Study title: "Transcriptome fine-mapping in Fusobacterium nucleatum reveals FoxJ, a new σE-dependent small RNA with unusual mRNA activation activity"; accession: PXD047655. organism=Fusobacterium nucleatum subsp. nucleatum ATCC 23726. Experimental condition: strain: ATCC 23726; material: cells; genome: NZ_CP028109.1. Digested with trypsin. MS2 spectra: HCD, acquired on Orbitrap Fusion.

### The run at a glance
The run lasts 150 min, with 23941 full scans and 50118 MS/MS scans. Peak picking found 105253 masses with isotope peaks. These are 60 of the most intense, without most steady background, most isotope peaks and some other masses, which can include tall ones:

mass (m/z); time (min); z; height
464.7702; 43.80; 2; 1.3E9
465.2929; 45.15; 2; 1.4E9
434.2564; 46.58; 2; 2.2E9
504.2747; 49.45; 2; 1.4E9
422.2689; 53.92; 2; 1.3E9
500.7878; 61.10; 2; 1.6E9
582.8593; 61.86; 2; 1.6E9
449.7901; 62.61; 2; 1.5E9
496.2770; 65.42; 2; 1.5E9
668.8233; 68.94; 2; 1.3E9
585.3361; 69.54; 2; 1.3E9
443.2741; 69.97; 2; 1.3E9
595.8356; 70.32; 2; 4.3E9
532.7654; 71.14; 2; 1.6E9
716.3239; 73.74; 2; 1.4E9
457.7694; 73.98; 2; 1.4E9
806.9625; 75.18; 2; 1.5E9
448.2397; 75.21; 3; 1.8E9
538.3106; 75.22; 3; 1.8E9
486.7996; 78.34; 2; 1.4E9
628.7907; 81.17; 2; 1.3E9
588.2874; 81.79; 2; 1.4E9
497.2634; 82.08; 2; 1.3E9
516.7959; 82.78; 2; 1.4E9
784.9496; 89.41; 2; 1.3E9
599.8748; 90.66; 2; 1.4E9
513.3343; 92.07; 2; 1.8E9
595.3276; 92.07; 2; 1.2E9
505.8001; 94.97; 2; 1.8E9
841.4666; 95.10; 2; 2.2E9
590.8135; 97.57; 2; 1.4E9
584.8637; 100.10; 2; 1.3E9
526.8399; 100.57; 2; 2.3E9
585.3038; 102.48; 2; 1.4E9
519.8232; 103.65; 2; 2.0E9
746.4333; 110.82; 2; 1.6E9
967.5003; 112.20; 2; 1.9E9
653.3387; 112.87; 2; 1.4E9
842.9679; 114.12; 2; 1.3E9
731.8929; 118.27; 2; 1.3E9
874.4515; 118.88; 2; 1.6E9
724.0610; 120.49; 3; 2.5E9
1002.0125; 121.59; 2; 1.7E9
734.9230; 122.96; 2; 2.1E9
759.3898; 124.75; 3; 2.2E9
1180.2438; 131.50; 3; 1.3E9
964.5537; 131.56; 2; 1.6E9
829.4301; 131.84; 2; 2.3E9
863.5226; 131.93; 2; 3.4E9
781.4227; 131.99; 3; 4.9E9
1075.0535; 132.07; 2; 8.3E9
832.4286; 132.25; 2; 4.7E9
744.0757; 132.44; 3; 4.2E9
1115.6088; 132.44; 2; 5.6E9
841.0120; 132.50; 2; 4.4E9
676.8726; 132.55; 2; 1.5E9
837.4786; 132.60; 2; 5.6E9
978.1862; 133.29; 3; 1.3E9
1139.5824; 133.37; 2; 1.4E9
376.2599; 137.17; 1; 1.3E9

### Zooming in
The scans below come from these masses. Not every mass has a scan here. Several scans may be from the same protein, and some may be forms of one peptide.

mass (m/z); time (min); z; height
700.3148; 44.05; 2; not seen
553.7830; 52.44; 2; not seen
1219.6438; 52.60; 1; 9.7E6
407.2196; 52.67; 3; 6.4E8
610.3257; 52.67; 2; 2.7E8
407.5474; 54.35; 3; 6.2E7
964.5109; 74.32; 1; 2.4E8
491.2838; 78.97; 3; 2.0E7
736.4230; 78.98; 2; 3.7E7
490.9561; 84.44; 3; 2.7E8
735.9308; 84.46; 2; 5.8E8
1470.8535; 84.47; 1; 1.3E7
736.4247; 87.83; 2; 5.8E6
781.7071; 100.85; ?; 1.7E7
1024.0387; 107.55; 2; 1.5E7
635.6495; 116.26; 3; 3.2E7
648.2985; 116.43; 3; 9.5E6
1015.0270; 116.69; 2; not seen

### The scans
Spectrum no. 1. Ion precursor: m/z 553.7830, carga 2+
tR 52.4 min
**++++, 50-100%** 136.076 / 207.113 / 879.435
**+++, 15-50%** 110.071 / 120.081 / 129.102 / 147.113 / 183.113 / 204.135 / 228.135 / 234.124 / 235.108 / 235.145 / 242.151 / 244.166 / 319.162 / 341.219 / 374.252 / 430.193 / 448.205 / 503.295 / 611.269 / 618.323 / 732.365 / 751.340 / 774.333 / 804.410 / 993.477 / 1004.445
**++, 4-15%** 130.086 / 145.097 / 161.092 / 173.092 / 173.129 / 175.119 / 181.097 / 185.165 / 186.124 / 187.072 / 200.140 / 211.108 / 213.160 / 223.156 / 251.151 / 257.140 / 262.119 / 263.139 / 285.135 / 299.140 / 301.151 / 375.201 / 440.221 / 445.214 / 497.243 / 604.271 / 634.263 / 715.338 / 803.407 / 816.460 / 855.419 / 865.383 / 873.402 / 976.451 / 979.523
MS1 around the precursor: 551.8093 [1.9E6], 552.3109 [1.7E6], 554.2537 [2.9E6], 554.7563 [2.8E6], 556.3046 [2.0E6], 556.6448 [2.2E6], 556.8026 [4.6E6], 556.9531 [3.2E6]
Identified fragments:
- 120.081: immonium F
- 129.102: y1-H2O
- 130.086: y1-NH3
- 147.113: y1
- 200.140: a2
- 211.108: b2-NH3
- 228.135: b2
- 301.151: y5-NH3^2
- 374.252: y3
- 375.201: b3
- 440.221: y7^2
- 497.243: y8^2
- 503.295: y4
- 604.271: b5
- 618.323: y5
- 715.338: y6-NH3
- 732.365: y6
- 879.435: y7
- 976.451: y8-NH3
- 993.477: y8
Top candidate: INFNDEARK (confidence 99%)

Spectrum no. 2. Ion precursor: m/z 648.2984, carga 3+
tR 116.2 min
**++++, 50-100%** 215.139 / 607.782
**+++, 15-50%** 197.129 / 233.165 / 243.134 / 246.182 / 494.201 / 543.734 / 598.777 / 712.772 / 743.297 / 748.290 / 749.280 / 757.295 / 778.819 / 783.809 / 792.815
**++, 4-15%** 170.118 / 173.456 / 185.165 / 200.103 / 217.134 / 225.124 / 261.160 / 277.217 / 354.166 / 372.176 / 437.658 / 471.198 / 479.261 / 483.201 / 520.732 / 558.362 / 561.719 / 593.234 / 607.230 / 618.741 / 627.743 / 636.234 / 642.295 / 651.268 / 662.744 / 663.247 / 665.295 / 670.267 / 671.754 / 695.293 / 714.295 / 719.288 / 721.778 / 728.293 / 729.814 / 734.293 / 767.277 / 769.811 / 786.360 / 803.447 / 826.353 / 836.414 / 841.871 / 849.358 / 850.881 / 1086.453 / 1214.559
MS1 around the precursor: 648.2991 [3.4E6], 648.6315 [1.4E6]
Identified fragments: no assignments
Top candidate: no reliable match

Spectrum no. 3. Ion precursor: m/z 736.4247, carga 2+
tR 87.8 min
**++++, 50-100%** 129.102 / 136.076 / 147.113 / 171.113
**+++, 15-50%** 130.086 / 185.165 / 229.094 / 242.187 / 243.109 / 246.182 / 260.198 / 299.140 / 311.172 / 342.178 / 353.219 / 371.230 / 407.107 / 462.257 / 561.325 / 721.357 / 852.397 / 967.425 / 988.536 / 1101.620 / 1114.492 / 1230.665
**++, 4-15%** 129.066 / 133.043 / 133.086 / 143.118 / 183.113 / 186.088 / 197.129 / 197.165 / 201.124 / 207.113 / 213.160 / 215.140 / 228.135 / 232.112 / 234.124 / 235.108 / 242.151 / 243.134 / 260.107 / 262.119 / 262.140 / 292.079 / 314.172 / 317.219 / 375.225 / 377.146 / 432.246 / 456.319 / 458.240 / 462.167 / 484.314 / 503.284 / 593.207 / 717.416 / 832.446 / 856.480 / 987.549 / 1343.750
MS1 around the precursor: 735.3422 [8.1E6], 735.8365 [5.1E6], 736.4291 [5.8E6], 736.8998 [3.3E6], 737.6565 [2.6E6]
Identified fragments:
- 129.102: y1-H2O
- 130.086: y1-NH3
- 147.113: y1
- 242.187: b2
- 246.182: y2
- 317.219: y3
- 353.219: b3-H2O
- 371.230: b3
- 432.246: y4
- 456.319: a4
- 484.314: b4
- 503.284: y5
- 717.416: y7
- 832.446: y8
- 856.480: b8
- 988.536: y10
- 1101.620: y11
- 1230.665: y12
- 1343.750: y13
Top candidate: KLEIGVN(deam)TLADAVK (confidence 99%)

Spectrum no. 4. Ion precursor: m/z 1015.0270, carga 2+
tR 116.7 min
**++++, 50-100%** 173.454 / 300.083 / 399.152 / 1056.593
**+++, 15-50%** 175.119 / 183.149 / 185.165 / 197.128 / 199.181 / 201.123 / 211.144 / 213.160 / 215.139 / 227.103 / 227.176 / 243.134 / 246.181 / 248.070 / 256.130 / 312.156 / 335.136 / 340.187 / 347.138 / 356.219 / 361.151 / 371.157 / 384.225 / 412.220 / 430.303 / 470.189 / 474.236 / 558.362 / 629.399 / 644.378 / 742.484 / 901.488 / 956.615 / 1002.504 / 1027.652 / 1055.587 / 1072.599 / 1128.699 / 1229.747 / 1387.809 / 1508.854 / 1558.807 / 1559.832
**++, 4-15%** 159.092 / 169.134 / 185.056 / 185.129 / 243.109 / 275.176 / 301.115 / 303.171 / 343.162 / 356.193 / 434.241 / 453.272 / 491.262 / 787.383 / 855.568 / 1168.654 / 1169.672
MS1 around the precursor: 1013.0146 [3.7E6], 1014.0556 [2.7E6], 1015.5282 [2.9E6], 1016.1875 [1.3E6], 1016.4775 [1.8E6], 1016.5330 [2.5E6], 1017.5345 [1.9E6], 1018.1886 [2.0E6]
Identified fragments:
- 185.056: b2
- 246.181: y2
- 300.083: b3
- 301.115: int AGDG
- 343.162: int DVAG
- 371.157: a4
- 384.225: int LAQA
- 399.152: b4
- 430.303: y4
- 470.189: b5
- 558.362: y5
- 629.399: y6
- 742.484: y7
- 855.568: y8
- 956.615: y9
- 1027.652: y10
- 1128.699: y11
- 1229.747: y12
- 1387.809: y14
Top candidate: SN(-nh3)DVAGDGTTTATILAQAIVK (confidence 75%)

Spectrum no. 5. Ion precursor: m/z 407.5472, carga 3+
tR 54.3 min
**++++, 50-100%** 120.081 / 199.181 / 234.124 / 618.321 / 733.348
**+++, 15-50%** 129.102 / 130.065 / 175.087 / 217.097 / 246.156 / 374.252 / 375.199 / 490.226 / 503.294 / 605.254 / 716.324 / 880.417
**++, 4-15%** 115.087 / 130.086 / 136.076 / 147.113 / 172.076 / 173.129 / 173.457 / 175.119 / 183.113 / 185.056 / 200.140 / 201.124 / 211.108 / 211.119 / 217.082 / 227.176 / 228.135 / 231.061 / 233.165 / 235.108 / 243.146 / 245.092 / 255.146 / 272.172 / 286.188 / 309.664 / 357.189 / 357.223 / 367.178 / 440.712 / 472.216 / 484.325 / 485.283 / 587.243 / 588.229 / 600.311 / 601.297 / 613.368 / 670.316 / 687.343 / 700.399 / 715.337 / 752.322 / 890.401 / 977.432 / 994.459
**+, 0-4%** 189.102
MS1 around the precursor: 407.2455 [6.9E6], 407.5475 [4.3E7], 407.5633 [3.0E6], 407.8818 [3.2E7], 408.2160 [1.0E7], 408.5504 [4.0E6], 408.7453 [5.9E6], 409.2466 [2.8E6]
Against scan 1, the neutral mass is about 114.07 Da heavier. Recurring here: that scan's y1, y3, y4 and y5.
Identified fragments:
- 120.081: immonium F
- 129.102: y1-H2O
- 130.086: y1-NH3
- 147.113: y1
- 199.181: a2
- 200.140: int IN-CO
- 227.176: b2
- 228.135: int IN
- 231.061: int N(deam)D
- 243.146: y4-H2O^2
- 286.188: y2-NH3
- 309.664: y5^2
- 357.189: int EAR
- 357.223: y3-NH3
- 367.178: y6^2
- 374.252: y3
- 440.712: y7^2
- 472.216: int DEAR
- 485.283: y4-H2O
- 490.226: int INFN(deam)
- 503.294: y4
- 600.311: y5-H2O
- 601.297: y5-NH3
- 618.321: y5
- 715.337: y6-H2O
- 716.324: y6-NH3
- 733.348: y6
- 880.417: y7
- 977.432: y8-NH3
- 994.459: y8
Top candidate: IINFN(deam)DEARK (confidence 99%)

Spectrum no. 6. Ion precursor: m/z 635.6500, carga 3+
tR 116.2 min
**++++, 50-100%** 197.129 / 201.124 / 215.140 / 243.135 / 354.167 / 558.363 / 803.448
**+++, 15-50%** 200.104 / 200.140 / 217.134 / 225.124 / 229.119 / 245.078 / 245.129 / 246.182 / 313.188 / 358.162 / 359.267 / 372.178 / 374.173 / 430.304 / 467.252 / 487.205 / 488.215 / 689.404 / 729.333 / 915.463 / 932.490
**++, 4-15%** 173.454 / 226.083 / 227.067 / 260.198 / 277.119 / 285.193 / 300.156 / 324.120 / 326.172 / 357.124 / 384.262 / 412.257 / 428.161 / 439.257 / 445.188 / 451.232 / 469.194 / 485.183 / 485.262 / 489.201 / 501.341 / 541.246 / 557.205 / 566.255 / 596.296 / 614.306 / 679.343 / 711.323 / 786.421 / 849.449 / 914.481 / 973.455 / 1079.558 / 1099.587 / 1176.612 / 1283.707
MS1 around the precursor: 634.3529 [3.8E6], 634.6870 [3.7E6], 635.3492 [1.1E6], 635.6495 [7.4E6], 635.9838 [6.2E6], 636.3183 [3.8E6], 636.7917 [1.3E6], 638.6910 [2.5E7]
Identified fragments:
- 200.104: int GAA
- 215.140: a2
- 217.134: int PF-CO
- 225.124: b2-H2O
- 227.067: int ED-H2O
- 243.135: b2
- 245.078: int ED
- 245.129: int PF
- 246.182: y2
- 277.119: int FE
- 313.188: int GAAL
- 354.167: b3-H2O
- 358.162: int LED
- 359.267: y3
- 372.178: b3
- 374.173: int PFE
- 430.304: y4
- 467.252: b4-H2O
- 485.262: b4
- 487.205: int ELED
- 488.215: int PFEN
- 489.201: int EDPF
- 501.341: y5
- 558.363: y6
- 596.296: b5-H2O
- 614.306: b5
- 689.404: y7
- 711.323: b6-H2O
- 729.333: b6
- 786.421: y8-NH3
- 803.448: y8
- 914.481: y9-H2O
- 915.463: y9-NH3
- 932.490: y9
- 973.455: b8
- 1079.558: y10
- 1176.612: y11
Top candidate: EIELEDPFENMGAALVK (confidence 99%)

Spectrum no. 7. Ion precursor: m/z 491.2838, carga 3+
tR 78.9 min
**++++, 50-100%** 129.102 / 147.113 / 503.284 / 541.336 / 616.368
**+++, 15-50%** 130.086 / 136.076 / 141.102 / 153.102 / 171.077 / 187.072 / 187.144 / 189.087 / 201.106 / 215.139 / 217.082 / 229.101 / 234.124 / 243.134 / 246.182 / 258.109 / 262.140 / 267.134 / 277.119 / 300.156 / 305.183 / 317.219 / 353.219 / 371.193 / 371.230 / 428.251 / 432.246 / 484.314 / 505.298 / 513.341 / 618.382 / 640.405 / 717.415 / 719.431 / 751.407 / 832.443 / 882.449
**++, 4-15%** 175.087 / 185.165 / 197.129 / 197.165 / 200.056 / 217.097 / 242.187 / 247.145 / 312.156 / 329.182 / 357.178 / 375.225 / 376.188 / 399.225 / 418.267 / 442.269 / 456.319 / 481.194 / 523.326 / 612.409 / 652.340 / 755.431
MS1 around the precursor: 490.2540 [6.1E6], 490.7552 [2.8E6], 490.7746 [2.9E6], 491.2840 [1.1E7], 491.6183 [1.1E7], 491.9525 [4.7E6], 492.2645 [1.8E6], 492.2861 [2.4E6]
The same neutral mass as scan 3, at another charge, but 9 min earlier. The peaks in common include that scan's b4, y1, y2, y3, y4, y5, y7 and y8.
Identified fragments:
- 129.102: y1-H2O
- 130.086: y1-NH3
- 147.113: y1
- 187.072: int AD
- 187.144: int TL-CO
- 189.087: int N(deam)T-CO
- 197.129: int TL-H2O
- 215.139: int TL
- 217.082: int N(deam)T
- 242.187: b2
- 243.134: int LE
- 246.182: y2
- 258.109: int ADA
- 300.156: int EIG
- 317.219: y3
- 353.219: b3-H2O
- 357.178: int ADAV
- 371.193: int LADA
- 371.230: b3
- 399.225: int EIGV
- 432.246: y4
- 456.319: a4
- 484.314: b4
- 503.284: y5
- 513.341: a5
- 523.326: b5-H2O
- 541.336: b5
- 612.409: a6
- 616.368: y6
- 640.405: b6
- 717.415: y7
- 755.431: b7
- 832.443: y8
Top candidate: KLEIGVN(deam)TLADAVK (confidence 99%)

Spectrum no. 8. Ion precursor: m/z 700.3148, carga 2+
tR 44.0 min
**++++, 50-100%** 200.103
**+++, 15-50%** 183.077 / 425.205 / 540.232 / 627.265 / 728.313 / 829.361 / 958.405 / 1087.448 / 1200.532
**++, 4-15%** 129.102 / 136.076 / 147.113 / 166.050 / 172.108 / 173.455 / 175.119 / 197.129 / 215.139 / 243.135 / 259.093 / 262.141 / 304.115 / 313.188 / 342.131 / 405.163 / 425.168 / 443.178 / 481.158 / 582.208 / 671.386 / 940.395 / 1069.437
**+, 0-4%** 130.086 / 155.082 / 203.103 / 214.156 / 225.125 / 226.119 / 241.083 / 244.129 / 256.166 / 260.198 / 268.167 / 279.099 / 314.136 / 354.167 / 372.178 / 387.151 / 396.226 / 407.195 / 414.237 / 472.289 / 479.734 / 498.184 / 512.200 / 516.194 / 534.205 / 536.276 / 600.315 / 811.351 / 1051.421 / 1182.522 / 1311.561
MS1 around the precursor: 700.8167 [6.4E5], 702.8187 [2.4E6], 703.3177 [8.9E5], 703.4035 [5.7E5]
Identified fragments:
- 129.102: y1-H2O
- 130.086: y1-NH3
- 136.076: immonium Y
- 147.113: y1
- 172.108: a2
- 183.077: b2-NH3
- 200.103: b2
- 203.103: int TT
- 215.139: int IE-CO
- 225.125: int IE-H2O
- 241.083: int EE-H2O
- 243.135: int IE
- 244.129: y2-H2O
- 259.093: int EE
- 262.141: y2
- 279.099: int DY
- 304.115: int TSD
- 313.188: b3
- 354.167: int IEE-H2O
- 372.178: int IEE
- 405.163: int TTSD
- 407.195: y3-H2O
- 425.205: y3
- 481.158: int SDYD
- 540.232: y4
- 627.265: y5
- 728.313: y6
- 811.351: y7-H2O
- 829.361: y7
- 940.395: y8-H2O
- 958.405: y8
- 1069.437: y9-H2O
- 1087.448: y9
- 1182.522: y10-H2O
- 1200.532: y10
- 1311.561: y11-NH3
Top candidate: AQIEETTSDYDK (confidence 99%)

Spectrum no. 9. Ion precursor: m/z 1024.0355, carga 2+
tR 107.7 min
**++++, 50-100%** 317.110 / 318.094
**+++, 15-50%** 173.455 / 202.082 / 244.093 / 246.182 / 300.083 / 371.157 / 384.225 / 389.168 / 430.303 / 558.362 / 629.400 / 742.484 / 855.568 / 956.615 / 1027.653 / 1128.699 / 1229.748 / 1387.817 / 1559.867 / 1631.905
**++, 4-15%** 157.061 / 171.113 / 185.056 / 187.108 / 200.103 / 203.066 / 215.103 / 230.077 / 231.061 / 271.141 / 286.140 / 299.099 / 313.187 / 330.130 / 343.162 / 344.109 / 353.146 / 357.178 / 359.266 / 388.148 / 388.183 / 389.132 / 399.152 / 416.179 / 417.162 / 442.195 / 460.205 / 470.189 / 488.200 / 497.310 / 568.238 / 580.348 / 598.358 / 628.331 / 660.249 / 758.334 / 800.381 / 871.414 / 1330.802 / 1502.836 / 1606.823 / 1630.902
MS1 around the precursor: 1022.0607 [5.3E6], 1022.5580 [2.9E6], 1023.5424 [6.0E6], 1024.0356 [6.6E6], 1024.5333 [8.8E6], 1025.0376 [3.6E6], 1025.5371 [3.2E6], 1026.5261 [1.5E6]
Identified fragments:
- 171.113: int VA
- 185.056: b2-H2O
- 187.108: int DV-CO
- 200.103: int AQ
- 203.066: b2
- 215.103: int DV
- 230.077: int GDG
- 231.061: int N(deam)D
- 244.093: int AGD
- 246.182: y2
- 271.141: int AQA
- 286.140: int DVA
- 300.083: b3-H2O
- 313.187: int LAQ
- 318.094: b3
- 330.130: int N(deam)DV
- 343.162: int DVAG
- 359.266: y3
- 384.225: int LAQA
- 389.168: a4
- 399.152: b4-H2O
- 417.162: b4
- 430.303: y4
- 460.205: a5
- 470.189: b5-H2O
- 488.200: b5
- 558.362: y5
- 629.400: y6
- 660.249: b7
- 742.484: y7
- 855.568: y8
- 956.615: y9
- 1027.653: y10
- 1128.699: y11
- 1229.748: y12
- 1330.802: y13
- 1387.817: y14
- 1502.836: y15
- 1559.867: y16
- 1630.902: y17
- 1631.905: y17 isotope
Top candidate: SN(deam)DVAGDGTTTATILAQAIVK (confidence 80%)

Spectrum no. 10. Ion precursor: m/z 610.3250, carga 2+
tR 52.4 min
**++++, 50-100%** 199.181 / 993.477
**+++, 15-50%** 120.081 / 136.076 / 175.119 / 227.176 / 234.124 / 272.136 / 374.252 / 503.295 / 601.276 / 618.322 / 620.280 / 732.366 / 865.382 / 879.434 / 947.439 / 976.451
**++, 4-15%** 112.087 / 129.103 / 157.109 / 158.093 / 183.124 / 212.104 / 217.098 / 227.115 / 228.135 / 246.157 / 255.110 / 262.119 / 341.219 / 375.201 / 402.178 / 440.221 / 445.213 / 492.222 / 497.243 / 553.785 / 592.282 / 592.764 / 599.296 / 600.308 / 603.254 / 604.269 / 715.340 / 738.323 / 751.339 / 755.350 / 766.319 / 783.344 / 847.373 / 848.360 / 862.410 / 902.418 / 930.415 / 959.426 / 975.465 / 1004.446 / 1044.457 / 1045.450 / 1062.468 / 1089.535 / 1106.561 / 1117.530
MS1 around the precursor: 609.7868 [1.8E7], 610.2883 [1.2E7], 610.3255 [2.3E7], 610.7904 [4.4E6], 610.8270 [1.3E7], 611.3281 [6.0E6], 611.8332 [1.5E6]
Relative to scan 5, the neutral mass is about 0.98 Da lighter. The peaks in common include scan 5's b2, y3, y4 and y5. Shifted by that mass, divided by the ion's charge: that scan's y6 to 732.366, y7 to 879.434, y7^2 to 440.221, y8 to 993.477.
Identified fragments:
- 112.087: immonium R-NH3
- 120.081: immonium F
- 129.103: y1-H2O
- 199.181: a2
- 227.176: b2
- 228.135: int IN
- 234.124: int NF-CO
- 262.119: int NF
- 341.219: b3
- 374.252: y3
- 375.201: int INF
- 440.221: y7^2
- 497.243: y8^2
- 503.295: y4
- 553.785: y9^2
- 600.308: y5-H2O
- 618.322: y5
- 715.340: y6-NH3
- 732.366: y6
- 862.410: y7-NH3
- 879.434: y7
- 975.465: y8-H2O
- 976.451: y8-NH3
- 993.477: y8
- 1089.535: y9-NH3
- 1106.561: y9
Top candidate: IINFNDEARK (confidence 99%)
Probably co-isolated: RDGYQYFNR, 2+, precursor 609.79. Ions: y1 175.119, b2 272.136, b4 492.222, y4 599.296, b5 620.280, b6 783.344, b7 930.415, y7 947.439, b8 1044.457, y8 1062.468

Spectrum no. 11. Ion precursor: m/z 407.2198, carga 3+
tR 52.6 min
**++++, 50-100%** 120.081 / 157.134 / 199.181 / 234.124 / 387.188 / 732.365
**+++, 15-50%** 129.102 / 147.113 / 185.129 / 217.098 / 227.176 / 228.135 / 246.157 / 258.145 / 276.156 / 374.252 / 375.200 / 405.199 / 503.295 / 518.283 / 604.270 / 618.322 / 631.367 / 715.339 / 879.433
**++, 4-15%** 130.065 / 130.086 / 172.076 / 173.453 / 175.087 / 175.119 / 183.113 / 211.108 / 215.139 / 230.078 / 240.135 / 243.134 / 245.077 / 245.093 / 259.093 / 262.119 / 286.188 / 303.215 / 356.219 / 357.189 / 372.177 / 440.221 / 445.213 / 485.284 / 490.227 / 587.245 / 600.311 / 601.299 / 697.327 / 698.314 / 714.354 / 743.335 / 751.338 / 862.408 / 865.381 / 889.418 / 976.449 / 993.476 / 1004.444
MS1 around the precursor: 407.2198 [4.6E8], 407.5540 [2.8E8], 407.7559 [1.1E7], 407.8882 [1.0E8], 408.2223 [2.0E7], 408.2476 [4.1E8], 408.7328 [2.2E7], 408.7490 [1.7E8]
Same neutral mass as scan 10, at another charge and at about the same time. Shared peaks include scan 10's b2, y3, y4, y5, y6, y7, y7^2 and y8.
Identified fragments:
- 120.081: immonium F
- 129.102: y1-H2O
- 130.086: y1-NH3
- 147.113: y1
- 199.181: a2
- 227.176: b2
- 228.135: int IN
- 230.078: int ND
- 234.124: int NF-CO
- 245.077: int DE
- 262.119: int NF
- 286.188: y2-NH3
- 303.215: y2
- 357.189: int EAR
- 374.252: y3
- 440.221: y7^2
- 485.284: y4-H2O
- 503.295: y4
- 600.311: y5-H2O
- 601.299: y5-NH3
- 618.322: y5
- 714.354: y6-H2O
- 715.339: y6-NH3
- 732.365: y6
- 862.408: y7-NH3
- 879.433: y7
- 976.449: y8-NH3
- 993.476: y8
Top candidate: IINFNDEARK (confidence 99%)

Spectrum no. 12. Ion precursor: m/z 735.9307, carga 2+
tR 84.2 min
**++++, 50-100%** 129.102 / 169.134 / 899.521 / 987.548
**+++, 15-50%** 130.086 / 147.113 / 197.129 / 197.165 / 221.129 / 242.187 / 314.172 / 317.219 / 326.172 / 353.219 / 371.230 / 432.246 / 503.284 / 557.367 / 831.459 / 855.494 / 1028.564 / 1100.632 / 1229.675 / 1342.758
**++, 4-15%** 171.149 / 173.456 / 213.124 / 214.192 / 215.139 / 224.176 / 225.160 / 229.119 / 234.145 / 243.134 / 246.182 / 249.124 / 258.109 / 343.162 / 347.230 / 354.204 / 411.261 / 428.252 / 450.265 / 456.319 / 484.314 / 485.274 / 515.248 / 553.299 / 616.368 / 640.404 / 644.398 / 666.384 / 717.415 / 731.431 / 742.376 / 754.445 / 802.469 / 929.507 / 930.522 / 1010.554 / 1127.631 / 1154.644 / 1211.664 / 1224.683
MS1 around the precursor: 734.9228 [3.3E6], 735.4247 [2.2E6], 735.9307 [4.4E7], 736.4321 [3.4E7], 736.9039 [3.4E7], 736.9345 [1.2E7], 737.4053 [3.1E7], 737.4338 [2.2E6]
Against scan 7, the neutral mass is about 0.98 Da lighter. Recurring here: that scan's b6, y1, y2, y3, y4, y5, y6 and y7. Moved by the same mass: scan 7's b7 to 754.445, y8 to 831.459.
Identified fragments:
- 129.102: y1-H2O
- 130.086: y1-NH3
- 147.113: y1
- 197.129: int TL-H2O
- 214.192: a2
- 215.139: int TL
- 224.176: b2-H2O
- 225.160: b2-NH3
- 242.187: b2
- 243.134: int LE
- 246.182: y2
- 258.109: int ADA
- 317.219: y3
- 353.219: b3-H2O
- 354.204: b3-NH3
- 371.230: b3
- 428.252: b8^2
- 432.246: y4
- 456.319: a4
- 484.314: b4
- 485.274: y5-H2O
- 503.284: y5
- 616.368: y6
- 640.404: b6
- 717.415: y7
- 754.445: b7
- 831.459: y8
- 855.494: b8
- 930.522: y9
- 987.548: y10
- 1100.632: y11
- 1154.644: b11
- 1211.664: y12-H2O
- 1229.675: y12
- 1342.758: y13
Top candidate: KLEIGVNTLADAVK (confidence 99%)
Probably co-isolated: TFPVEPASSPLLSK, 2+, precursor 736.90. Ions: y2 234.145, b2 249.124, y3 347.230, y5 557.367, y6 644.398, y7 731.431, b7 742.376, y8 802.469, y9 899.521, y10 1028.564, y11 1127.631, y12 1224.683

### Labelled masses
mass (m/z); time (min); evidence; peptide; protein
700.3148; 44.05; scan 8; AQIEETTSDYDK; a variant or close relative of groEL
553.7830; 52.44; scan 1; INFNDEARK; groEL
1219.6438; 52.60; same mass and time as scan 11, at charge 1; IINFNDEARK; groEL
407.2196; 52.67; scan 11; IINFNDEARK; groEL
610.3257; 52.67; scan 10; IINFNDEARK; groEL
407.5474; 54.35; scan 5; IINFN(deam)DEARK; groEL
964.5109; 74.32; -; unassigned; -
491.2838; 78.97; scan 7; KLEIGVN(deam)TLADAVK; groEL
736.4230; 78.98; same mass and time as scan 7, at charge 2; KLEIGVN(deam)TLADAVK; groEL
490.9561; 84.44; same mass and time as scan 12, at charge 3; KLEIGVNTLADAVK; groEL
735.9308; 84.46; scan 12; KLEIGVNTLADAVK; groEL
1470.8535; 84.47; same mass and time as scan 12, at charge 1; KLEIGVNTLADAVK; groEL
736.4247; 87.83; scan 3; KLEIGVN(deam)TLADAVK; groEL
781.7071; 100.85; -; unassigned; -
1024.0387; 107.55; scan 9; SN(deam)DVAGDGTTTATILAQAIVK (uncertain); groEL, if the peptide is right
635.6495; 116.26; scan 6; EIELEDPFENMGAALVK; groEL
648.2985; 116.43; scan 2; unassigned; -
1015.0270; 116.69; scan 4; SN(-nh3)DVAGDGTTTATILAQAIVK (uncertain); groEL, if the peptide is right

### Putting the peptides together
- Scans 1, 3, 5, 6, 7, 8, 10, 11 and 12: 5 peptides of Chaperonin GroEL (groEL, Q8R5X7) or of its close relatives. Scans 4 and 9 may belong here too.